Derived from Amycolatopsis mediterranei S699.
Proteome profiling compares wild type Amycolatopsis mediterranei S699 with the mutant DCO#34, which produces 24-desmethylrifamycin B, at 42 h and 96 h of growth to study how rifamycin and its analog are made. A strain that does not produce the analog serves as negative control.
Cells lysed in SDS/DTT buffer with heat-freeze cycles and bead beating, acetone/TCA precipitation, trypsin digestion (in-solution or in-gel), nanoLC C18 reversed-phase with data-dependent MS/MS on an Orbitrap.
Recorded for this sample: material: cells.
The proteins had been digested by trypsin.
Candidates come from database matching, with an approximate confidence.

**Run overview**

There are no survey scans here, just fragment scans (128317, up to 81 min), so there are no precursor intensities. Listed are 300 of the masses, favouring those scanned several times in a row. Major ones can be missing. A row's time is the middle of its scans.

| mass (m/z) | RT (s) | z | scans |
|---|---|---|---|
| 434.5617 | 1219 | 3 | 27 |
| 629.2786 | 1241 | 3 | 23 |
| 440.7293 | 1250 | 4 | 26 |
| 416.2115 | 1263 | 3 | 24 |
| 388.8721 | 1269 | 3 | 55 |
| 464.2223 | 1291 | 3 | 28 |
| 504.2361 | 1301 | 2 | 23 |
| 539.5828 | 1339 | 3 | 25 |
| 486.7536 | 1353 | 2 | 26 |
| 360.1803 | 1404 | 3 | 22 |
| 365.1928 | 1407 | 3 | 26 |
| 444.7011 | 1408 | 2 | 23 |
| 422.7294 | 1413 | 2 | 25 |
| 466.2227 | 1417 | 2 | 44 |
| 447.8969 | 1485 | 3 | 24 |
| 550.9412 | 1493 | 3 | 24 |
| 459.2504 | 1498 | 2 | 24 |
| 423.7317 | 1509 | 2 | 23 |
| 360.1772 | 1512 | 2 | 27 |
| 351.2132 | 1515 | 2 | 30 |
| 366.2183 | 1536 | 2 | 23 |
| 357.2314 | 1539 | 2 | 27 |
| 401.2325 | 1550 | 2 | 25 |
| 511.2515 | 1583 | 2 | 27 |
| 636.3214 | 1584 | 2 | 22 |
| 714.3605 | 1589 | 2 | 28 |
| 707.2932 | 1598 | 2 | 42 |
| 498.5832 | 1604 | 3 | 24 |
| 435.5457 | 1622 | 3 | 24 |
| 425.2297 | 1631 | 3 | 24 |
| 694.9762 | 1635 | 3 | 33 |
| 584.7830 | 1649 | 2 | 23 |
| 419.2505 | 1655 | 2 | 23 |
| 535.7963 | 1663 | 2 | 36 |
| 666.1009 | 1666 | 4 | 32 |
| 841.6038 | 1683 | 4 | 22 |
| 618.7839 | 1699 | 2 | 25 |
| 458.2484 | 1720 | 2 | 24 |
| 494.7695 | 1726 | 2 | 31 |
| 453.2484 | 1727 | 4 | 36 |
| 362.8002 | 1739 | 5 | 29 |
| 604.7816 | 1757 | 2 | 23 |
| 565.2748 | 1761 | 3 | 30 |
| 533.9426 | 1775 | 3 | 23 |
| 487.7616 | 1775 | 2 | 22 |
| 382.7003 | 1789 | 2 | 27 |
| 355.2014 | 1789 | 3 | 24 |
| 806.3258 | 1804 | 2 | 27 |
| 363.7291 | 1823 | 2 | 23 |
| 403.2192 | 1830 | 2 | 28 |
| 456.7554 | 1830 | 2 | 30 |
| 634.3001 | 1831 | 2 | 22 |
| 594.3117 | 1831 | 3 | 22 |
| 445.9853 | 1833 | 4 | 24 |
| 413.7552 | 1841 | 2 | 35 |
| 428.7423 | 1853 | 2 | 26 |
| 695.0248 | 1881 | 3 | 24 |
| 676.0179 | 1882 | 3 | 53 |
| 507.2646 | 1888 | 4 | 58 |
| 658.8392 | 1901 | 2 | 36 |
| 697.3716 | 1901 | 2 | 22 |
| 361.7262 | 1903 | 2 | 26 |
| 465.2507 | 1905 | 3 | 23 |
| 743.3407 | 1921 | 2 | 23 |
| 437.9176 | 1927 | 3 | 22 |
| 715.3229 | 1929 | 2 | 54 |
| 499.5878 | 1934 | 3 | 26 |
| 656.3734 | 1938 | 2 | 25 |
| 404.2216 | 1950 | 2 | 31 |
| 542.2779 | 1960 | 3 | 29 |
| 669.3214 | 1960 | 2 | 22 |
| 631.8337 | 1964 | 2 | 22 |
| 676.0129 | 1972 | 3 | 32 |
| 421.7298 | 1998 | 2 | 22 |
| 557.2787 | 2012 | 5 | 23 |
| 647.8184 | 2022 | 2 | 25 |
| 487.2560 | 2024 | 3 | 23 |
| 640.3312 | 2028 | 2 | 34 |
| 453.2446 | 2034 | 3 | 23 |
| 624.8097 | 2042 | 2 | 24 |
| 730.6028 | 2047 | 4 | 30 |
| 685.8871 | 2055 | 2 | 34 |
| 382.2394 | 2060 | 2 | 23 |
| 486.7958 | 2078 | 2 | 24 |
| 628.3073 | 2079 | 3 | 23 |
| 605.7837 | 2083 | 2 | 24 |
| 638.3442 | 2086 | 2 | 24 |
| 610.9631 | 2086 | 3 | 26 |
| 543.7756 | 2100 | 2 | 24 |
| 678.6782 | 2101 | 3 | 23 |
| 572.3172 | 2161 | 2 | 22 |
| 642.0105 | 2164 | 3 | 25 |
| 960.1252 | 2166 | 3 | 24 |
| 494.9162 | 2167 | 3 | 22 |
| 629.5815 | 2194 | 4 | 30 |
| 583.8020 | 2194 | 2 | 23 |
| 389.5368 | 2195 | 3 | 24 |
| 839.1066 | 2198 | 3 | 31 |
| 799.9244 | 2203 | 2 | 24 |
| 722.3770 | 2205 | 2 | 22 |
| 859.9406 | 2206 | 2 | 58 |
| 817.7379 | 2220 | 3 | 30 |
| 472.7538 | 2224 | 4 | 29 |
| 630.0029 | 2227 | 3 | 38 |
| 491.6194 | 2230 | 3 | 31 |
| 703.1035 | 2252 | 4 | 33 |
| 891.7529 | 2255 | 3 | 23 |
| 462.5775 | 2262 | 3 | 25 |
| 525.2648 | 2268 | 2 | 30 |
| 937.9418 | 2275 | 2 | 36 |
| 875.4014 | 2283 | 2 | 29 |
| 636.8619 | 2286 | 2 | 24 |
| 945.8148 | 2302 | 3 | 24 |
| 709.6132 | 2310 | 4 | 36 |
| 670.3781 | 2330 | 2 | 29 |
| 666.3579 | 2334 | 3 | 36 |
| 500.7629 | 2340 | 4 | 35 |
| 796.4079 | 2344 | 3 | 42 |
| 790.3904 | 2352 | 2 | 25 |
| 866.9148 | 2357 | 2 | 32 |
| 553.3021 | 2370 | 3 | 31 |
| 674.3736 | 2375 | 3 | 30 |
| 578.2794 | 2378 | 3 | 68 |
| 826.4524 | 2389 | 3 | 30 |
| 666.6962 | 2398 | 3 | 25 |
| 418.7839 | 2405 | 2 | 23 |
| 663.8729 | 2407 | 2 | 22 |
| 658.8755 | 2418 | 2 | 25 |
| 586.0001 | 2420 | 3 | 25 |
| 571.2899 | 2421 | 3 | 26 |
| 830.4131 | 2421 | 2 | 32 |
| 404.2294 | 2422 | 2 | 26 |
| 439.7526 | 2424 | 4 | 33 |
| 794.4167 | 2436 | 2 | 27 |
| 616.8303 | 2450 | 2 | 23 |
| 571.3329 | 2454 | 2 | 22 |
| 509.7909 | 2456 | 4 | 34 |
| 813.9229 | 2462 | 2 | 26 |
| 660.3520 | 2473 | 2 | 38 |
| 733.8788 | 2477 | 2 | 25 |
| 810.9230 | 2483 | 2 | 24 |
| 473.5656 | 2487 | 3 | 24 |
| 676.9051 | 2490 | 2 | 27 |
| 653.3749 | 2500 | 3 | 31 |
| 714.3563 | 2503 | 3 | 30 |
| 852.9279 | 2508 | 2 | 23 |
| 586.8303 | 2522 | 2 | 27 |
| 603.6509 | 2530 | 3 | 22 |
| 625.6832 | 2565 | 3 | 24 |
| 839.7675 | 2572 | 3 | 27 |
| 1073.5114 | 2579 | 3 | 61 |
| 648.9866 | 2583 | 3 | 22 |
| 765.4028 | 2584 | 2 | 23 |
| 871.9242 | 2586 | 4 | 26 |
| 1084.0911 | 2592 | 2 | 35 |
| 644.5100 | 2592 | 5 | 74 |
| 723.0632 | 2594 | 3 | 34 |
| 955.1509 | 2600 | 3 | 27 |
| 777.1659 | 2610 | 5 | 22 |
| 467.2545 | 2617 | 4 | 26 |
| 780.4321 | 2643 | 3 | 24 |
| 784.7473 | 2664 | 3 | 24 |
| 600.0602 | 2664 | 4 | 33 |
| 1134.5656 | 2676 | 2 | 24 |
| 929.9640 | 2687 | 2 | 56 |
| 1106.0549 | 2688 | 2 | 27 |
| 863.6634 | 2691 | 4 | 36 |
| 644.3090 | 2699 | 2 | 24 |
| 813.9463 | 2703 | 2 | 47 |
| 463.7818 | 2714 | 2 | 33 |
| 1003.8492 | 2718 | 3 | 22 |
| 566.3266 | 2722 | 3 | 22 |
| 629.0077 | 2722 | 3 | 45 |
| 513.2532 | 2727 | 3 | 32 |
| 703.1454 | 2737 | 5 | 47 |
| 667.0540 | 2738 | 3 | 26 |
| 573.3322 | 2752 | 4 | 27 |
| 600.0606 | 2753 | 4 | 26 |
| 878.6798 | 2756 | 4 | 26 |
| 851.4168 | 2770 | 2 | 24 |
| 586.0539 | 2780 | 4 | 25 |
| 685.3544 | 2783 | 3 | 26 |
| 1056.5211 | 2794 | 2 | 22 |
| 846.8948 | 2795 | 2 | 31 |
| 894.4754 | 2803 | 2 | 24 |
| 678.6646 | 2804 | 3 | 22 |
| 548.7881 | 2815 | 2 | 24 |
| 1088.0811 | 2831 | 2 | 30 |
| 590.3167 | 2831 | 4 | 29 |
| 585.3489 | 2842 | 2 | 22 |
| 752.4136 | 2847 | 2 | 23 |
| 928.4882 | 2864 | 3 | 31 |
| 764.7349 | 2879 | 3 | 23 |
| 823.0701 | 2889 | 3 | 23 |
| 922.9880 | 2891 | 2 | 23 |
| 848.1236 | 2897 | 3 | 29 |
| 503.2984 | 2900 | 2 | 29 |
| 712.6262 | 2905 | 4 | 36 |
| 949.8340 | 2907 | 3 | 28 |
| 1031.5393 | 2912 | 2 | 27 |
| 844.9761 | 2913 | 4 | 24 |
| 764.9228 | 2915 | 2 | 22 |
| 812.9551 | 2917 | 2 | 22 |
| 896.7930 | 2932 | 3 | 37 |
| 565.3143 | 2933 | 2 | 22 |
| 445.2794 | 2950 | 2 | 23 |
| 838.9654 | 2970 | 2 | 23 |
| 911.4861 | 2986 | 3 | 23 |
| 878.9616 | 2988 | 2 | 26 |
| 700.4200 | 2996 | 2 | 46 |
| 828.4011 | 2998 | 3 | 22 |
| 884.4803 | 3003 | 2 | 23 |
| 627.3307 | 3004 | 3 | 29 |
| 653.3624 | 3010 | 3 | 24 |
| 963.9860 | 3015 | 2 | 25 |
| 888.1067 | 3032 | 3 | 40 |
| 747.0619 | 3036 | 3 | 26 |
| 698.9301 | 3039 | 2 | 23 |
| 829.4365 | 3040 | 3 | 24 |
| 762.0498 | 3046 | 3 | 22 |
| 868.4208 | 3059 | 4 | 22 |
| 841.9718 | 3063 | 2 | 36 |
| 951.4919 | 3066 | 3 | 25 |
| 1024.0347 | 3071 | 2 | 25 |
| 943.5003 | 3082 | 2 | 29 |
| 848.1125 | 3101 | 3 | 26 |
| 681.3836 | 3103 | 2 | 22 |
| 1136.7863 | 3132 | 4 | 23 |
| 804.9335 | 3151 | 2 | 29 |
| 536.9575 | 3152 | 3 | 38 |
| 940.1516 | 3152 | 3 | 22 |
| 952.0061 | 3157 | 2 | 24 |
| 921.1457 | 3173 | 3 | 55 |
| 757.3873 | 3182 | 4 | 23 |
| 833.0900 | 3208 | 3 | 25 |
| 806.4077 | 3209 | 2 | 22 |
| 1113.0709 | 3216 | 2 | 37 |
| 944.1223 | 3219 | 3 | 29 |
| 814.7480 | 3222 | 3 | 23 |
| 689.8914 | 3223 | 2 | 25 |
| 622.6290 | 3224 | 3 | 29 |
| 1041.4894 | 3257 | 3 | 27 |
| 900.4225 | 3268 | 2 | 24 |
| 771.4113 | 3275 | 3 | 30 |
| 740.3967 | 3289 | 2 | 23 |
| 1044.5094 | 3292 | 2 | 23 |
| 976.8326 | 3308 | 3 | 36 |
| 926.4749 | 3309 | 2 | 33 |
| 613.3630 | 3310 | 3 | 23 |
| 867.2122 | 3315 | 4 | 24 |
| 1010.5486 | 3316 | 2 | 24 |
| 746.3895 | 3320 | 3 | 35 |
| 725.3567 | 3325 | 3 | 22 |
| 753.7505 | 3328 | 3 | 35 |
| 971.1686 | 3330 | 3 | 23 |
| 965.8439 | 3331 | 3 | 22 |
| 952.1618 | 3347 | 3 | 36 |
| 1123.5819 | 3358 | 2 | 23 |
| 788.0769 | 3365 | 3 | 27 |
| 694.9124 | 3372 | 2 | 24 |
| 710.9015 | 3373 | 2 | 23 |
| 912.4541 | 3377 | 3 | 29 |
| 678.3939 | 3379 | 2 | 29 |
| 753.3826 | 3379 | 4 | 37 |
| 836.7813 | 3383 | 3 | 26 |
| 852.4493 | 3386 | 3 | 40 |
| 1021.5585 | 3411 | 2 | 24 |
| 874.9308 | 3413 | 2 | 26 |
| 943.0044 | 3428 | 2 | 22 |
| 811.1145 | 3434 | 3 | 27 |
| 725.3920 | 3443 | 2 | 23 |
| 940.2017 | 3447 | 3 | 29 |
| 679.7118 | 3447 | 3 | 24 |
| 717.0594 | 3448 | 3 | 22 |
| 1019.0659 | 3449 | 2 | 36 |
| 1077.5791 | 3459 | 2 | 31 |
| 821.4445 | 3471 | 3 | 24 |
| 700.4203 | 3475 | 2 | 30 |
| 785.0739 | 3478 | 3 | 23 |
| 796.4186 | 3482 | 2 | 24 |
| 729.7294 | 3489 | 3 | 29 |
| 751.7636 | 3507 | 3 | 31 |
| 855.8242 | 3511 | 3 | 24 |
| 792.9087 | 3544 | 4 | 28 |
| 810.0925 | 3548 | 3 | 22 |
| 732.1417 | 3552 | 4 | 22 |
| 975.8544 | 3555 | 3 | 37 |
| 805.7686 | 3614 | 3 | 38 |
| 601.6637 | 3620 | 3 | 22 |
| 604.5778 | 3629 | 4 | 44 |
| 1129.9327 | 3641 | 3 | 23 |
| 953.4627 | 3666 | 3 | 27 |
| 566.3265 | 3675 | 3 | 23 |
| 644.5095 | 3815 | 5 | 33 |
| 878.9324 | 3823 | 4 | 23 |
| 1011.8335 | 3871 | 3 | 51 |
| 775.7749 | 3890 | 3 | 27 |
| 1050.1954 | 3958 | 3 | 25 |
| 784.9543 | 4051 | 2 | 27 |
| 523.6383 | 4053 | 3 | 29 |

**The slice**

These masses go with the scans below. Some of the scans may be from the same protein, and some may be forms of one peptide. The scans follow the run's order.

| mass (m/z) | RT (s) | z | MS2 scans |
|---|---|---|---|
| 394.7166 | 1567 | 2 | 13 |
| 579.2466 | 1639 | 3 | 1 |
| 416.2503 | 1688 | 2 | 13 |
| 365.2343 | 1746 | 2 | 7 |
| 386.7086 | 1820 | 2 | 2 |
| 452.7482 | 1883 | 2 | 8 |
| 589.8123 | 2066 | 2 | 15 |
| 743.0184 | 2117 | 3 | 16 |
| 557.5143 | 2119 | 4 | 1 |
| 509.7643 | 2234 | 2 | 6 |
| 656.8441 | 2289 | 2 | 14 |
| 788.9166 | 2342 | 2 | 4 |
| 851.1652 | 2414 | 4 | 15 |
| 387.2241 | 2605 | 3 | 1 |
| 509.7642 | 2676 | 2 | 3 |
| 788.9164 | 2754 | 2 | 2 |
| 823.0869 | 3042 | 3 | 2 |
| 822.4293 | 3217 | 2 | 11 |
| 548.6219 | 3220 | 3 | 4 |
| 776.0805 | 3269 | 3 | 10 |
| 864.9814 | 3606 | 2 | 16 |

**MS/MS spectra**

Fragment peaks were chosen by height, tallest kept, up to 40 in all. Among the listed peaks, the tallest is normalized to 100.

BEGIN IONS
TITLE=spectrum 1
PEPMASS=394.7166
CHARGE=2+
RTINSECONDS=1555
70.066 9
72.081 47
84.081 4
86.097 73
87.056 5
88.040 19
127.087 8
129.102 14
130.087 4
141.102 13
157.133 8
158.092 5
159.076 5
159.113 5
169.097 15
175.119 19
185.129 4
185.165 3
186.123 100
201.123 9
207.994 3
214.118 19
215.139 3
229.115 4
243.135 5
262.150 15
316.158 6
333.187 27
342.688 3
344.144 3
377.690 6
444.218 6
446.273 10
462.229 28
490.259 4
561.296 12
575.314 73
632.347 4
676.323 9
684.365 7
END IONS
Peak annotations:
- imm V, 72.081
- imm L/I, 86.097
- a1, 87.056
- y1-NH3, 158.092
- int(SA), 159.076
- y1, 175.119
- a2, 186.123
- b2, 214.118
- int(LE-CO), 215.139
- int(LE), 243.135
- y3-NH3, 316.158
- y3, 333.187
- y4-H2O, 444.218
- y4, 462.229
- y5, 575.314
Candidate: NVLESAR [almost certain]
From: Fumarate hydratase class II (fumC, A0A9R0P5K4)
Further peaks fit a co-eluting peptide: LDDLASR (2+), giving y2 262.150, b3 344.144, y4 446.273, y5 561.296, y6 676.323

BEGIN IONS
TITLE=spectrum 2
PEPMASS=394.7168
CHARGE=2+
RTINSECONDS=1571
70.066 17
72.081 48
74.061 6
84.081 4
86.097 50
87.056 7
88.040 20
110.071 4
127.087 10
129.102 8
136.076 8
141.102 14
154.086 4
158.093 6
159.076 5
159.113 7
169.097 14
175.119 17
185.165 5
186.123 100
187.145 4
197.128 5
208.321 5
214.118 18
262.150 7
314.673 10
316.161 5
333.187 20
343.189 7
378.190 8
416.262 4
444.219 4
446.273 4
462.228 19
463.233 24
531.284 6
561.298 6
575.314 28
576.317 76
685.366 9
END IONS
The same precursor as scan 1 and at about the same time. Recurring here: that scan's b2, y1, y3, y4 and y5.
Peak annotations:
- imm V, 72.081
- imm L/I, 86.097
- a1, 87.056
- y1-NH3, 158.093
- int(SA), 159.076
- y1, 175.119
- a2, 186.123
- b2, 214.118
- y3-NH3, 316.161
- y3, 333.187
- y4-H2O, 444.219
- y4, 462.228
- y5, 575.314
Candidate: NVLESAR [almost certain]
From: Fumarate hydratase class II (fumC, A0A9R0P5K4)

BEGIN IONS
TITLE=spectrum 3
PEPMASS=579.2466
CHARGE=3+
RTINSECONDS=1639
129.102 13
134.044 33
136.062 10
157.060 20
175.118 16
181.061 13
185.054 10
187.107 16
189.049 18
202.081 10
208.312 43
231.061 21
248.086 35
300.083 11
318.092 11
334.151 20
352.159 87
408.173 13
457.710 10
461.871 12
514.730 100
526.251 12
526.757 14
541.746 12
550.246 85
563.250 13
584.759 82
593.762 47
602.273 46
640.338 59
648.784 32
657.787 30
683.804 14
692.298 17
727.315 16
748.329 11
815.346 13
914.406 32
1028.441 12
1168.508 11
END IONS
Peak annotations:
- y1, 134.044
- a2, 187.107
- int(SN), 202.081
- y2-NH3, 231.061
- y2, 248.086
- y3-NH3, 318.092
- b3-H2O, 334.151
- b3, 352.159
- b7++, 408.173
- b8++, 457.710
- b9++, 514.730
- b10++, 550.246
- b5, 563.250
- b11-H2O++, 584.759
- b11++, 593.762
- b12-H2O++, 648.784
- b12++, 657.787
- b13-H2O++, 692.298
- b7, 815.346
- b8, 914.406
- b9, 1028.441
- b11-H2O, 1168.508
Candidate: DVHPNDHVNASQSSND [almost certain]
From: Fumarate hydratase class II (fumC, A0A9R0P5K4)

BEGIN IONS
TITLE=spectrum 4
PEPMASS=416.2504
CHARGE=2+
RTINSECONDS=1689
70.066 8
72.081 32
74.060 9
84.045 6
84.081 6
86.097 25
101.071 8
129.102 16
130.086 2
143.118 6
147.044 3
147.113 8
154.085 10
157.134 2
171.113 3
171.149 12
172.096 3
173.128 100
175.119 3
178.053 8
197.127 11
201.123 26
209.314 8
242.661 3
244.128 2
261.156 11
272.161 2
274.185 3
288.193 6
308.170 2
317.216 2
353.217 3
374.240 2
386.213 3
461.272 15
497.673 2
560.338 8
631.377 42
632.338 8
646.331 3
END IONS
Peak annotations:
- imm V, 72.081
- a1, 74.060
- imm K-NH3, 84.081
- imm L/I, 86.097
- y1-H2O, 129.102
- y1-NH3, 130.086
- int(VA-CO), 143.118
- y1, 147.113
- int(VA), 171.113
- a2, 173.128
- b2, 201.123
- y2-NH3, 244.128
- y2, 261.156
- b3, 272.161
- b4-H2O, 353.217
- y3, 374.240
- y4, 461.272
- y5, 560.338
- y6, 631.377
Candidate: TVAVSLNK [almost certain]
From: Fumarate hydratase class II (fumC, A0A9R0P5K4)

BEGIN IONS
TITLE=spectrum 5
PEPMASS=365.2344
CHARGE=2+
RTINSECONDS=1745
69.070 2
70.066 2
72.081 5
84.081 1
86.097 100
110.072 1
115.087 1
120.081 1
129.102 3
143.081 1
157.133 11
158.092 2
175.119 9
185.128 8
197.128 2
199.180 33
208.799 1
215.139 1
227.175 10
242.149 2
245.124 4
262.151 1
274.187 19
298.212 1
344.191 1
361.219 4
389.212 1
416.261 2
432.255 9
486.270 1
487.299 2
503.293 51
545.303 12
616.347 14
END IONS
Peak annotations:
- imm V, 72.081
- imm L/I, 86.097
- int(AA-CO), 115.087
- int(AA), 143.081
- int(LA-CO), 157.133
- y1-NH3, 158.092
- y1, 175.119
- int(LA), 185.128
- a2, 199.180
- b2, 227.175
- int(AAV), 242.149
- y2-NH3, 245.124
- y2, 262.151
- b3, 298.212
- y3-NH3, 344.191
- y3, 361.219
- y4, 432.255
- y5-NH3, 486.270
- y5, 503.293
Candidate: LLAAVSR [almost certain]
From: Fumarate hydratase class II (fumC, A0A9R0P5K4)

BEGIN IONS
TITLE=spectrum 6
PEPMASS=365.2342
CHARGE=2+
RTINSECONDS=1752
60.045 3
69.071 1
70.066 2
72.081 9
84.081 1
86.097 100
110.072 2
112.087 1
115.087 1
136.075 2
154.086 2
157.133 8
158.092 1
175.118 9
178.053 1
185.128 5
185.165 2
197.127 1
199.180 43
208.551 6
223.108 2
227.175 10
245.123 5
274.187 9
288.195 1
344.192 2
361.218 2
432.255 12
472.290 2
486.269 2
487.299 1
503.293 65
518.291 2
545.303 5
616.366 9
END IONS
Same precursor as scan 5 and at about the same time. Shared peaks include that scan's b2, y1, y3, y4 and y5.
Peak annotations:
- imm S, 60.045
- imm V, 72.081
- imm L/I, 86.097
- imm R-NH3, 112.087
- int(LA-CO), 157.133
- y1-NH3, 158.092
- y1, 175.118
- int(LA), 185.128
- a2, 199.180
- b2, 227.175
- y2-NH3, 245.123
- y3-NH3, 344.192
- y3, 361.218
- y4, 432.255
- y5-NH3, 486.269
- y5, 503.293
Candidate: LLAAVSR [almost certain]
From: Fumarate hydratase class II (fumC, A0A9R0P5K4)

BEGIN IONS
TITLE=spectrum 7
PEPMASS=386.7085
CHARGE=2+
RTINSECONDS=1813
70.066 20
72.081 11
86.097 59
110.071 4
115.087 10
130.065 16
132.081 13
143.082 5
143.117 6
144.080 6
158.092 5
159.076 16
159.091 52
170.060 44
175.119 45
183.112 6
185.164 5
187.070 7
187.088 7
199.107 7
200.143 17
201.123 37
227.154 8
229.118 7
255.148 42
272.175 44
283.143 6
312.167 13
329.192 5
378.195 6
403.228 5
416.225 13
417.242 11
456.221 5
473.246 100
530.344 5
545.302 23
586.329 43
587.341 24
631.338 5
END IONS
Peak annotations:
- imm P, 70.066
- imm L/I, 86.097
- y1-NH3, 158.092
- imm W, 159.091
- y1, 175.119
- y2-NH3, 255.148
- y2, 272.175
- y3-NH3, 312.167
- y3, 329.192
- precursor-NH3++, 378.195
- y4, 416.225
- y5-NH3, 456.221
- y5, 473.246
- y6, 586.329
Candidate: WLGSGPR [almost certain]
From: Fumarate hydratase class II (fumC, A0A9R0P5K4)

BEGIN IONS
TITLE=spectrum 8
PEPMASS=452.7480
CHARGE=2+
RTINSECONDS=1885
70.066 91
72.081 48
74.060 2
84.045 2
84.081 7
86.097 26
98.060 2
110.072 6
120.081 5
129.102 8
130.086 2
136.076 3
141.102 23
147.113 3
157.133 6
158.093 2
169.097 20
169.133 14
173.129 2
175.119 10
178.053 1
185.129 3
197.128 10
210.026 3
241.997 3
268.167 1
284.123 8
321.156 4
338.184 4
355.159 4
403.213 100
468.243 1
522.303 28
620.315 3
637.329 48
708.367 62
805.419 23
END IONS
Peak annotations:
- imm P, 70.066
- imm V, 72.081
- imm L/I, 86.097
- imm Y, 136.076
- int(PA-CO), 141.102
- int(AL-CO), 157.133
- y1-NH3, 158.093
- int(PA), 169.097
- a2, 169.133
- y1, 175.119
- int(AL), 185.129
- b2, 197.128
- b3, 268.167
- int(PAD), 284.123
- y2-NH3, 321.156
- y2, 338.184
- int(PADA), 355.159
- y7++, 403.213
- int(PADAL), 468.243
- y4, 522.303
- y5, 637.329
- y6, 708.367
- y7, 805.419
Candidate: VPADALYR [almost certain]
From: Fumarate hydratase class II (fumC, A0A9R0P5K4)

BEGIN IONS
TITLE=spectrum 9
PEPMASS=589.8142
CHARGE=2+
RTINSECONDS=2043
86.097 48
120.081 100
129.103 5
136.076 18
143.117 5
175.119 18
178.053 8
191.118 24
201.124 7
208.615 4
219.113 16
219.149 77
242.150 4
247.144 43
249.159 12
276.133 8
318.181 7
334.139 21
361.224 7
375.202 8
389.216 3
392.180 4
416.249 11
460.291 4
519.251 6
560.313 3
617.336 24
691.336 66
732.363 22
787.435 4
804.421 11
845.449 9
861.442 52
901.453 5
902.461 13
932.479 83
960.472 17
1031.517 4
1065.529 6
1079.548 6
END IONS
Peak annotations:
- imm L/I, 86.097
- imm F, 120.081
- y1, 175.119
- int(FA-CO), 191.118
- int(FA), 219.113
- a2, 219.149
- int(AGI), 242.150
- b2, 247.144
- int(FAG), 276.133
- b3, 318.181
- b4, 375.202
- int(FAGI), 389.216
- y4, 519.251
- y6, 691.336
- y7, 804.421
- y8, 861.442
- y9, 932.479
- y10, 1079.548
Candidate: VFAGITANTER [almost certain]
From: Fumarate hydratase class II (fumC, A0A9R0P5K4)

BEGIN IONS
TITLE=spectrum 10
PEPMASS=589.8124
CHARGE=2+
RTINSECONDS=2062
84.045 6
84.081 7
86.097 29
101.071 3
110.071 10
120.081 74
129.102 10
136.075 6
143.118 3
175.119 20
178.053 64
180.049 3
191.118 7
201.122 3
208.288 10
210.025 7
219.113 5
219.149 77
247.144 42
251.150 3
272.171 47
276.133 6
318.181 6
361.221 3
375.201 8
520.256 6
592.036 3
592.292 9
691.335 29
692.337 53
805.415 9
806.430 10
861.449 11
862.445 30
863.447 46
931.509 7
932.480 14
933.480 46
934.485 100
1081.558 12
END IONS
The same precursor as scan 9 and at about the same time. Recurring here: that scan's b2, b3, b4, y1, y6, y8 and y9.
Peak annotations:
- imm E-H2O, 84.045
- imm L/I, 86.097
- imm F, 120.081
- y1, 175.119
- a2, 219.149
- b2, 247.144
- int(FAG), 276.133
- b3, 318.181
- b4, 375.201
- y6, 691.335
- y8, 861.449
- y9, 932.480
Candidate: VFAGITANTER [almost certain]
From: Fumarate hydratase class II (fumC, A0A9R0P5K4)

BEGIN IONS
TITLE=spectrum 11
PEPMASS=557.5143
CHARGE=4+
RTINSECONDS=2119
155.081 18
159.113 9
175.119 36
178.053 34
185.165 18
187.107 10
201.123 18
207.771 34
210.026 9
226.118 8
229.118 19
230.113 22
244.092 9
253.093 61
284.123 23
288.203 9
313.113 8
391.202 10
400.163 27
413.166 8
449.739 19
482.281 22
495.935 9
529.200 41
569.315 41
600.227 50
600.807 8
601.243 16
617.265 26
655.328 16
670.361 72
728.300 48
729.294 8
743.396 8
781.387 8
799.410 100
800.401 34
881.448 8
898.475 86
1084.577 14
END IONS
Peak annotations:
- int(SV-CO), 159.113
- y1, 175.119
- int(SV), 187.107
- int(VE-CO), 201.123
- int(VE), 229.118
- int(TQ), 230.113
- int(QD), 244.092
- b2, 253.093
- y2, 288.203
- y7-H2O++, 391.202
- b3, 400.163
- y8++, 449.739
- y4, 482.281
- b4, 529.200
- y5, 569.315
- y12-H2O++, 655.328
- y6, 670.361
- b6, 728.300
- y7-H2O, 781.387
- y7, 799.410
- y8-NH3, 881.448
- y8, 898.475
- y10, 1084.577
Candidate: DHFEAQATQDSVVETSGHLR [almost certain]
From: Fumarate hydratase class II (fumC, A0A9R0P5K4)

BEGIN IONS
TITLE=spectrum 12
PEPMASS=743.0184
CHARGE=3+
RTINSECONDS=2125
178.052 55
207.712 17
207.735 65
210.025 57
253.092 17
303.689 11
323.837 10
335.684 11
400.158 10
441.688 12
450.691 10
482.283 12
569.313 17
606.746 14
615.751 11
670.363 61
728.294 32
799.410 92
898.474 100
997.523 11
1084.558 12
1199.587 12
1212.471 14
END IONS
The same neutral mass as scan 11, at another charge and at about the same time. The peaks in common include that scan's b3, b6, y4, y5, y6, y7, y8 and y10.
Peak annotations:
- b2, 253.092
- y6++, 335.684
- b3, 400.158
- b8-H2O++, 441.688
- b8++, 450.691
- y4, 482.283
- y5, 569.313
- b11-H2O++, 606.746
- b11++, 615.751
- y6, 670.363
- b6, 728.294
- y7, 799.410
- y8, 898.474
- y9, 997.523
- y10, 1084.558
- y11, 1199.587
- b11-H2O, 1212.471
Candidate: DHFEAQATQDSVVETSGHLR [almost certain]
From: Fumarate hydratase class II (fumC, A0A9R0P5K4)

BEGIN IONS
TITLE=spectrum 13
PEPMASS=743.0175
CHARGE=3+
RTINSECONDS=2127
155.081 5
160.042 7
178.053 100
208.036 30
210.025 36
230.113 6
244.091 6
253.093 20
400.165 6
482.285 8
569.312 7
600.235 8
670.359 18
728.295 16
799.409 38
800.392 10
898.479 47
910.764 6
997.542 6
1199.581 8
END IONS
The same neutral mass as scan 11, at another charge and at about the same time. Recurring here: scan 11's b2, b3, b6, y4, y5, y6, y7 and y8.
Peak annotations:
- int(TQ), 230.113
- int(QD), 244.091
- b2, 253.093
- b3, 400.165
- y4, 482.285
- y5, 569.312
- b5, 600.235
- y6, 670.359
- b6, 728.295
- y7, 799.409
- y8, 898.479
- y9, 997.542
- y11, 1199.581
Candidate: DHFEAQATQDSVVETSGHLR [almost certain]
From: Fumarate hydratase class II (fumC, A0A9R0P5K4)

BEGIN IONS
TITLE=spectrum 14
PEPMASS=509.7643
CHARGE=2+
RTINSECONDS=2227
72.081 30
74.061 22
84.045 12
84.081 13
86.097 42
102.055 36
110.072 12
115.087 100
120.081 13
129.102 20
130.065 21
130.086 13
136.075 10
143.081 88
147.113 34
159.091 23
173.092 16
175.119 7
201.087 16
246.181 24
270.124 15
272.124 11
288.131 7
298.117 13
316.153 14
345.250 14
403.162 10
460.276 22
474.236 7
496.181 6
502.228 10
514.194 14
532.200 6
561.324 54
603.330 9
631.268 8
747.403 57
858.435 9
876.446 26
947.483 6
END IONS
Peak annotations:
- imm V, 72.081
- imm T, 74.061
- imm E-H2O, 84.045
- imm K-NH3, 84.081
- imm E, 102.055
- a2, 115.087
- y1-H2O, 129.102
- y1-NH3, 130.086
- b2, 143.081
- y1, 147.113
- imm W, 159.091
- int(AE-CO), 173.092
- int(AE), 201.087
- y2, 246.181
- b3, 272.124
- int(TDV), 316.153
- y3, 345.250
- int(WTD), 403.162
- y4, 460.276
- int(WTDV), 502.228
- int(EWTD), 532.200
- y5, 561.324
- y6, 747.403
- y7-H2O, 858.435
- y7, 876.446
- y8, 947.483
Candidate: AAEWTDVVK [almost certain]
From: Fumarate hydratase class II (fumC, A0A9R0P5K4)

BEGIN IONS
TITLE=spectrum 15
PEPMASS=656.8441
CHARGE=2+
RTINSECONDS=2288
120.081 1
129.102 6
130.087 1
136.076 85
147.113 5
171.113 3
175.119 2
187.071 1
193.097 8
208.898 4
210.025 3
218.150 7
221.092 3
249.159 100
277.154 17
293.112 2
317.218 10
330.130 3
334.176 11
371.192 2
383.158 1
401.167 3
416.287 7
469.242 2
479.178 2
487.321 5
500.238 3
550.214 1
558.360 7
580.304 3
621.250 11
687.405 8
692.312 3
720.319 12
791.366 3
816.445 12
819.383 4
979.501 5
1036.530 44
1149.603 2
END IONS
Peak annotations:
- y1-H2O, 129.102
- y1-NH3, 130.087
- imm Y, 136.076
- y1, 147.113
- int(IG), 171.113
- int(GY-CO), 193.097
- y2, 218.150
- int(GY), 221.092
- a2, 249.159
- b2, 277.154
- int(YE), 293.112
- y3, 317.218
- int(EEA), 330.130
- b3, 334.176
- int(EAAV), 371.192
- int(EEAA), 401.167
- y4, 416.287
- int(GYEE), 479.178
- y5, 487.321
- y6, 558.360
- y7, 687.405
- y8, 816.445
- y9, 979.501
- y10, 1036.530
- y11, 1149.603
Candidate: YIGYEEAAVVAK [almost certain]
From: Fumarate hydratase class II (fumC, A0A9R0P5K4)

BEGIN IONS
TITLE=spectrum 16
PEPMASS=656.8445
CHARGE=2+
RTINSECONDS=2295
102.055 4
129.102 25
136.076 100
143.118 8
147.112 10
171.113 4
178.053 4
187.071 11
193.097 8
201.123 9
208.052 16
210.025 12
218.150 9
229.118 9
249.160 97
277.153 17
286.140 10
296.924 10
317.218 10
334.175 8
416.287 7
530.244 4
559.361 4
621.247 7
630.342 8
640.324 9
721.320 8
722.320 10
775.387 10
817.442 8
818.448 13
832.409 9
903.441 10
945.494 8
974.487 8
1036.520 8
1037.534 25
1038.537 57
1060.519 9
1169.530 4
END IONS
Same precursor as scan 15 and at about the same time. Recurring here: that scan's b2, b3, y1, y2, y3, y4 and y10.
Peak annotations:
- imm E, 102.055
- y1-H2O, 129.102
- imm Y, 136.076
- int(IG-CO), 143.118
- y1, 147.112
- int(IG), 171.113
- y2-NH3, 201.123
- y2, 218.150
- a2, 249.160
- b2, 277.153
- y3, 317.218
- b3, 334.175
- y4, 416.287
- y10, 1036.520
Candidate: YIGYEEAAVVAK [almost certain]
From: Fumarate hydratase class II (fumC, A0A9R0P5K4)

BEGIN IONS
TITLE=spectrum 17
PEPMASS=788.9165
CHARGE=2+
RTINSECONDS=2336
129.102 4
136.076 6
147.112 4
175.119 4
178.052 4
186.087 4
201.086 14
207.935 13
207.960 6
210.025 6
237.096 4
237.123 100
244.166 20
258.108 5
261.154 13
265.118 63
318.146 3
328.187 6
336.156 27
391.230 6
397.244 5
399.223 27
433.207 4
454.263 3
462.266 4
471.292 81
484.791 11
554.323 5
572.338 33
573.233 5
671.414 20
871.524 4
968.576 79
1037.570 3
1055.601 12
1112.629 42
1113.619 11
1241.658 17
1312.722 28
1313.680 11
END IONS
Peak annotations:
- y1-H2O, 129.102
- imm Y, 136.076
- y1, 147.112
- int(AE), 201.086
- a2, 237.123
- int(AEG), 258.108
- y2, 261.154
- b2, 265.118
- b3-H2O, 318.146
- b3, 336.156
- int(PSIV), 397.244
- y4-NH3, 454.263
- y4, 471.292
- y9++, 484.791
- y5-H2O, 554.323
- y5, 572.338
- y6, 671.414
- y8, 871.524
- y9, 968.576
- y10, 1055.601
- y11, 1112.629
- y12, 1241.658
- y13, 1312.722
Candidate: TYAEGSPSIVTPLNK [almost certain]
From: Fumarate hydratase class II (fumC, A0A9R0P5K4)

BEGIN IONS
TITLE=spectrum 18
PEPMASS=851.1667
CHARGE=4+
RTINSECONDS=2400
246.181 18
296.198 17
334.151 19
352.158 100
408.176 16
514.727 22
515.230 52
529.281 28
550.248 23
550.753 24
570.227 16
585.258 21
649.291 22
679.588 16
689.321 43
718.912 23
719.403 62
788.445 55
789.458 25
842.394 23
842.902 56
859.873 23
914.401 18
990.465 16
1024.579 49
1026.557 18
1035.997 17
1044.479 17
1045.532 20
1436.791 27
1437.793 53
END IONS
Relative to scan 3, the neutral mass is about 1665.92 Da heavier. Shared peaks include that scan's b3, b7++, b8, b9++ and b10++.
Peak annotations:
- y2, 246.181
- b3-H2O, 334.151
- b3, 352.158
- b7++, 408.176
- b9++, 514.727
- b10++, 550.248
- b10++ 13C, 550.753
- b11-NH3++, 585.258
- b12-NH3++, 649.291
- y14++, 718.912
- y8, 788.445
- b8, 914.401
- y10, 1024.579
- y14, 1436.791
Candidate: DVHPNDHVNASQSSNDTFPTTIHVAATEAVVK [highly likely]
From: Fumarate hydratase class II (fumC, A0A9R0P5K4)

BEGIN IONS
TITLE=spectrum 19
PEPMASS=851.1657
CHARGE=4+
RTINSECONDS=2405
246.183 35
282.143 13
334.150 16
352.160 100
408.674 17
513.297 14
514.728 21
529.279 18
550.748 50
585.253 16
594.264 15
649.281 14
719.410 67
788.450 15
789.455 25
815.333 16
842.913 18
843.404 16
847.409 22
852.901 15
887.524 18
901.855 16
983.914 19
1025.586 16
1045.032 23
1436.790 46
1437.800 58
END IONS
Same precursor as scan 18 and at about the same time. Recurring here: that scan's b3, b9++, y2, y8 and y14.
Peak annotations:
- y2, 246.183
- b3-H2O, 334.150
- b3, 352.160
- b9++, 514.728
- b11-NH3++, 585.253
- b12-NH3++, 649.281
- y8, 788.450
- b7, 815.333
- y9, 887.524
- y14, 1436.790
- y14 13C, 1437.800
Candidate: DVHPNDHVNASQSSNDTFPTTIHVAATEAVVK [about even]
From: Fumarate hydratase class II (fumC, A0A9R0P5K4), if the peptide is right

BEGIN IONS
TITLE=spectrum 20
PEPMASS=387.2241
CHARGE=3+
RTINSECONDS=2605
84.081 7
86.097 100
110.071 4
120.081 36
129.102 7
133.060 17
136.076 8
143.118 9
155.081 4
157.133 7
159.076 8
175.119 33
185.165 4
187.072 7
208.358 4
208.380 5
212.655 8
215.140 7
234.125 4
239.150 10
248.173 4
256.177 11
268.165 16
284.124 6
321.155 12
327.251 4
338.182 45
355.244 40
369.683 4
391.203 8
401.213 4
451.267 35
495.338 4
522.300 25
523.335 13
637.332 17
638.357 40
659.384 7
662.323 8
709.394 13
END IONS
Relative to scan 8, this peptide measures about 255.17 Da heavier. Shared peaks include that scan's y1, y2, y4 and y5. Moved by the same mass: scan 8's b3 to 523.335 (b5 here).
Peak annotations:
- imm L/I, 86.097
- b2-NH3++, 120.081
- imm Y, 136.076
- int(AD-CO), 159.076
- y1, 175.119
- int(AD), 187.072
- b2-NH3, 239.150
- b2, 256.177
- int(VPA), 268.165
- int(PAD), 284.124
- y2-NH3, 321.155
- a3, 327.251
- y2, 338.182
- b3, 355.244
- y3, 451.267
- a5, 495.338
- y4, 522.300
- b5, 523.335
- y5, 637.332
- b6, 638.357
- b7, 709.394
Candidate: VRVPADALYR [almost certain]
From: Fumarate hydratase class II (fumC, A0A9R0P5K4)

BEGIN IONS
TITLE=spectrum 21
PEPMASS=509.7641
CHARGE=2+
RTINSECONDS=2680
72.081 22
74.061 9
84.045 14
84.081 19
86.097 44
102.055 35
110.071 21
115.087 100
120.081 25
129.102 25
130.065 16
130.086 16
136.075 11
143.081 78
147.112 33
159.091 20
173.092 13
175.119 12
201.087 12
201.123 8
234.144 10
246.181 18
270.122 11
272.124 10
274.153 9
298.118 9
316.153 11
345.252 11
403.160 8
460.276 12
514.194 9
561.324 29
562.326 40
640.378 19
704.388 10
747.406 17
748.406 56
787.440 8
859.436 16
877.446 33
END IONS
The same precursor as scan 14, but 8 min later. Shared peaks include scan 14's b2, b3, y1, y2, y3, y4, y5 and y6.
Peak annotations:
- imm V, 72.081
- imm T, 74.061
- imm E-H2O, 84.045
- imm K-NH3, 84.081
- imm E, 102.055
- a2, 115.087
- y1-H2O, 129.102
- y1-NH3, 130.086
- b2, 143.081
- y1, 147.112
- imm W, 159.091
- int(AE-CO), 173.092
- int(AE), 201.087
- y2, 246.181
- b3, 272.124
- int(TDV), 316.153
- y3, 345.252
- int(WTD), 403.160
- y4, 460.276
- y5, 561.324
- y6, 747.406
Candidate: AAEWTDVVK [almost certain]
From: Fumarate hydratase class II (fumC, A0A9R0P5K4)

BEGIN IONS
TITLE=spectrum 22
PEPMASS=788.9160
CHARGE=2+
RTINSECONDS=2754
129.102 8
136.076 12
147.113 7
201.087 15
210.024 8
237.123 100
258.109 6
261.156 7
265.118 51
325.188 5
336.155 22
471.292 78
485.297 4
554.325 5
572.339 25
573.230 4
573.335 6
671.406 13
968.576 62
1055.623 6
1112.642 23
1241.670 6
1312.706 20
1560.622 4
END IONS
The same precursor as scan 17, but 7 min later. Shared peaks include that scan's y1, y2, y4, y5, y6, y9, y12 and y13.
Peak annotations:
- y1-H2O, 129.102
- imm Y, 136.076
- y1, 147.113
- int(AE), 201.087
- a2, 237.123
- int(AEG), 258.109
- y2, 261.156
- b2, 265.118
- int(PLN), 325.188
- b3, 336.155
- y4, 471.292
- y5-H2O, 554.325
- y5, 572.339
- y6, 671.406
- y9, 968.576
- y12, 1241.670
- y13, 1312.706
Candidate: TYAEGSPSIVTPLNK [almost certain]
From: Fumarate hydratase class II (fumC, A0A9R0P5K4)

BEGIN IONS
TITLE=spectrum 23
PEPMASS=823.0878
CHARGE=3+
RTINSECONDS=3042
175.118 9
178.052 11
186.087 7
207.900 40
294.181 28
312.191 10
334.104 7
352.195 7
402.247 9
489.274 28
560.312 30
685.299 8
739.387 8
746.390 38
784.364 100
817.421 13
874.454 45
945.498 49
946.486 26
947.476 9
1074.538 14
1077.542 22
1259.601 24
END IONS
Peak annotations:
- y1, 175.118
- int(GQ), 186.087
- int(PIT-H2O), 294.181
- int(PIT), 312.191
- int(M(ox)DA), 334.104
- b3, 352.195
- y3, 402.247
- y4, 489.274
- y5, 560.312
- b6, 685.299
- y6, 746.390
- b7, 784.364
- y7, 817.421
- y8, 874.454
- y9, 945.498
- y10, 1074.538
- b10-H2O, 1077.542
- y12, 1259.601
Candidate: THLM(ox)DAVPITLGQEAGAWASQVR [almost certain]
From: Fumarate hydratase class II (fumC, A0A9R0P5K4)

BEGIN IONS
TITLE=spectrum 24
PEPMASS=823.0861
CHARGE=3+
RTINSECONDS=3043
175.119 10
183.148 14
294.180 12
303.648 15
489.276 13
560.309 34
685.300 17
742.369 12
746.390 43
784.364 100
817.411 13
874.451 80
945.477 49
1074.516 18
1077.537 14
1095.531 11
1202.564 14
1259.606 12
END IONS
Same precursor as scan 23 and at about the same time. Recurring here: scan 23's y1, y4, y5, y6, y8, y9, y10 and y12.
Peak annotations:
- y1, 175.119
- y4, 489.276
- y5, 560.309
- b6, 685.300
- y6, 746.390
- b7, 784.364
- precursor-NH3+++, 817.411
- y8, 874.451
- y9, 945.477
- y10, 1074.516
- b10-H2O, 1077.537
- b10, 1095.531
- y12, 1259.606
Candidate: THLM(ox)DAVPITLGQEAGAWASQVR [almost certain]
From: Fumarate hydratase class II (fumC, A0A9R0P5K4)

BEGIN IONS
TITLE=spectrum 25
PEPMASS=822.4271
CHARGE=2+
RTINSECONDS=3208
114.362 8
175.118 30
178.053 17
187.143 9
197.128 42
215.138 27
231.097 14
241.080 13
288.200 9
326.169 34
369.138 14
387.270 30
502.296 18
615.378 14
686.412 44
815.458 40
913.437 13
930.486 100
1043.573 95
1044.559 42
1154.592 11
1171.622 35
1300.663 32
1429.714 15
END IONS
Peak annotations:
- y1, 175.118
- a2, 187.143
- b2-H2O, 197.128
- b2, 215.138
- int(TE), 231.097
- y2, 288.200
- b3-H2O, 326.169
- y3, 387.270
- y4, 502.296
- y5, 615.378
- y6, 686.412
- y7, 815.458
- y8, 930.486
- y9, 1043.573
- y10-NH3, 1154.592
- y10, 1171.622
- y11, 1300.663
- y12, 1429.714
Candidate: LTEEQLDEALDVLR [almost certain]
From: Fumarate hydratase class II (fumC, A0A9R0P5K4)

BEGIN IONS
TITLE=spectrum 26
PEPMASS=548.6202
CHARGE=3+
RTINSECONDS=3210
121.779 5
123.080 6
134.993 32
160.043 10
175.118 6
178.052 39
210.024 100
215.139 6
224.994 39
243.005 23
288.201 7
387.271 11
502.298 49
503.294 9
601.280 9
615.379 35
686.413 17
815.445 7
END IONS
The same neutral mass as scan 25, in a different charge state and at about the same time. The peaks in common include scan 25's b2, y1, y2, y3, y4, y5, y6 and y7.
Peak annotations:
- y1, 175.118
- b2, 215.139
- y2, 288.201
- y3, 387.271
- y4, 502.298
- b5, 601.280
- y5, 615.379
- y6, 686.413
- y7, 815.445
Candidate: LTEEQLDEALDVLR [almost certain]
From: Fumarate hydratase class II (fumC, A0A9R0P5K4)

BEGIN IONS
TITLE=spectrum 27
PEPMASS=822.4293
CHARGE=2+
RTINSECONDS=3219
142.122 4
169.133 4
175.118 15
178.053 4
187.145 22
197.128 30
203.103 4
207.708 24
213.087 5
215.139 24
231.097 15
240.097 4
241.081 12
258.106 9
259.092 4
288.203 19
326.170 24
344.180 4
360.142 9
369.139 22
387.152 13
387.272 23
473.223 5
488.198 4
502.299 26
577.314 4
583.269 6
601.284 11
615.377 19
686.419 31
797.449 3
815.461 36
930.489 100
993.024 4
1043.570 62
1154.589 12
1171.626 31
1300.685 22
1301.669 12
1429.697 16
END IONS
The same precursor as scan 25 and at about the same time. Recurring here: that scan's y5, y6, y7, y8, y9, y10, y11 and y12.
Peak annotations:
- y1, 175.118
- a2, 187.145
- b2-H2O, 197.128
- int(TE-CO), 203.103
- int(TE-H2O), 213.087
- b2, 215.139
- int(TE), 231.097
- int(EQ-H2O), 240.097
- int(EE-H2O), 241.081
- int(EQ), 258.106
- int(EE), 259.092
- y2, 288.203
- b3-H2O, 326.170
- b3, 344.180
- int(TEE), 360.142
- int(EEQ-H2O), 369.139
- int(EEQ), 387.152
- y3, 387.272
- b4, 473.223
- int(TEEQ), 488.198
- y4, 502.299
- y10-H2O++, 577.314
- b5-H2O, 583.269
- b5, 601.284
- y5, 615.377
- y6, 686.419
- y7-H2O, 797.449
- y7, 815.461
- y8, 930.489
- y9, 1043.570
- y10-NH3, 1154.589
- y10, 1171.626
- y11, 1300.685
- y12, 1429.697
Candidate: LTEEQLDEALDVLR [almost certain]
From: Fumarate hydratase class II (fumC, A0A9R0P5K4)

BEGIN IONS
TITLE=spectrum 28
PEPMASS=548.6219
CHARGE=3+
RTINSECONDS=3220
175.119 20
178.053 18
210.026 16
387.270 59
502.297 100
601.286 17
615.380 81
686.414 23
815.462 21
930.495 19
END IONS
Same neutral mass as scan 27, at another charge and at about the same time. Shared peaks include that scan's b5, y1, y3, y4, y5, y6, y7 and y8.
Peak annotations:
- y1, 175.119
- y3, 387.270
- y4, 502.297
- b5, 601.286
- y5, 615.380
- y6, 686.414
- y7, 815.462
- y8, 930.495
Candidate: LTEEQLDEALDVLR [almost certain]
From: Fumarate hydratase class II (fumC, A0A9R0P5K4)

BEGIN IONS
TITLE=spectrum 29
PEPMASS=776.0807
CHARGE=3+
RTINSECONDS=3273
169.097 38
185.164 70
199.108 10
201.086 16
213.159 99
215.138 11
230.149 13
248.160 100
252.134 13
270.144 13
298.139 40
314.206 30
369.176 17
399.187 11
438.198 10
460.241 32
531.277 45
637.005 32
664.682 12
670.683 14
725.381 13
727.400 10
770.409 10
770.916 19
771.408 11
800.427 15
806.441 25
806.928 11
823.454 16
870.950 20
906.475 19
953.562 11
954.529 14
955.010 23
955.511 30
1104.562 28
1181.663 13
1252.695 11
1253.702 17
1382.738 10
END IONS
Peak annotations: nothing assigned
Candidate: none found

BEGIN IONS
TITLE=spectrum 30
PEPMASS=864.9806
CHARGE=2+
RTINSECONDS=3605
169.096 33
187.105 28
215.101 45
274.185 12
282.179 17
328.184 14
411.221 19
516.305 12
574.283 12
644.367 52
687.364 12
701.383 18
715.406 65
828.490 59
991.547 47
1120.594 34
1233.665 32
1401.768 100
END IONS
Peak annotations:
- int(PA), 169.096
- a2, 187.105
- b2, 215.101
- y2, 274.185
- int(IPA), 282.179
- b3, 328.184
- int(PALE), 411.221
- y4, 516.305
- int(PALEY), 574.283
- y6, 644.367
- int(PALEYL), 687.364
- y13++, 701.383
- y7, 715.406
- y8, 828.490
- y9, 991.547
- y10, 1120.594
- y11, 1233.665
- y13, 1401.768
Candidate: DVIPALEYLAGAIEVR [almost certain]
From: Fumarate hydratase class II (fumC, A0A9R0P5K4)

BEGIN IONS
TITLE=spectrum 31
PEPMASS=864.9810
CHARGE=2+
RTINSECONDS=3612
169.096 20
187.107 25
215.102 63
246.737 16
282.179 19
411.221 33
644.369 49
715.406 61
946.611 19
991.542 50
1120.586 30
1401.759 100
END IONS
Same precursor as scan 30 and at about the same time. The peaks in common include scan 30's b2, y6, y7, y9, y10 and y13.
Peak annotations:
- int(PA), 169.096
- a2, 187.107
- b2, 215.102
- int(IPA), 282.179
- int(PALE), 411.221
- y6, 644.369
- y7, 715.406
- y9, 991.542
- y10, 1120.586
- y13, 1401.759
Candidate: DVIPALEYLAGAIEVR [highly likely]
From: Fumarate hydratase class II (fumC, A0A9R0P5K4)

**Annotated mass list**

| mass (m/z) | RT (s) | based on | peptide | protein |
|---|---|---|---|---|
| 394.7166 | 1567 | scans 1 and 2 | NVLESAR | fumC |
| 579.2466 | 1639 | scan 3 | DVHPNDHVNASQSSND | fumC |
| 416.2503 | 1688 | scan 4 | TVAVSLNK | fumC |
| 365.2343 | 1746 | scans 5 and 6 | LLAAVSR | fumC |
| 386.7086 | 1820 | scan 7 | WLGSGPR | fumC |
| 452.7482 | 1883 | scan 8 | VPADALYR | fumC |
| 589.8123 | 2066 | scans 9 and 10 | VFAGITANTER | fumC |
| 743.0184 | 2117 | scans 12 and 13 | DHFEAQATQDSVVETSGHLR | fumC |
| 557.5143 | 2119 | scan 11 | DHFEAQATQDSVVETSGHLR | fumC |
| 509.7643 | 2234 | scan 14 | AAEWTDVVK | fumC |
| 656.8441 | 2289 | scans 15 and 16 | YIGYEEAAVVAK | fumC |
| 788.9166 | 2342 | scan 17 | TYAEGSPSIVTPLNK | fumC |
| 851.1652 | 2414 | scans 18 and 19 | DVHPNDHVNASQSSNDTFPTTIHVAATEAVVK | fumC |
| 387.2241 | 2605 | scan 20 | VRVPADALYR | fumC |
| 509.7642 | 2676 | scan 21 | AAEWTDVVK | fumC |
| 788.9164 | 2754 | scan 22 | TYAEGSPSIVTPLNK | fumC |
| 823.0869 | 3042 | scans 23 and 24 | THLM(ox)DAVPITLGQEAGAWASQVR | fumC |
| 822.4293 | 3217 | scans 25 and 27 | LTEEQLDEALDVLR | fumC |
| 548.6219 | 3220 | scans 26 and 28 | LTEEQLDEALDVLR | fumC |
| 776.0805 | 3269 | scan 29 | no label | - |
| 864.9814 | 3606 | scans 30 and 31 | DVIPALEYLAGAIEVR | fumC |

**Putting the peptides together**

- Scans 1, 2, 3, 4, 5, 6, 7, 8, 9, 10, 11, 12, 13, 14, 15, 16, 17, 18, 20, 21, 22, 23, 24, 25, 26, 27, 28, 30 and 31: 16 peptides of Fumarate hydratase class II (fumC, A0A9R0P5K4). These scans cover residues 16-25, 123-179, 183-205, 259-286, 293-299, 364-377, 383-393, 396-422 and 446-459 of its 465 residues. Scan 19 may belong here too.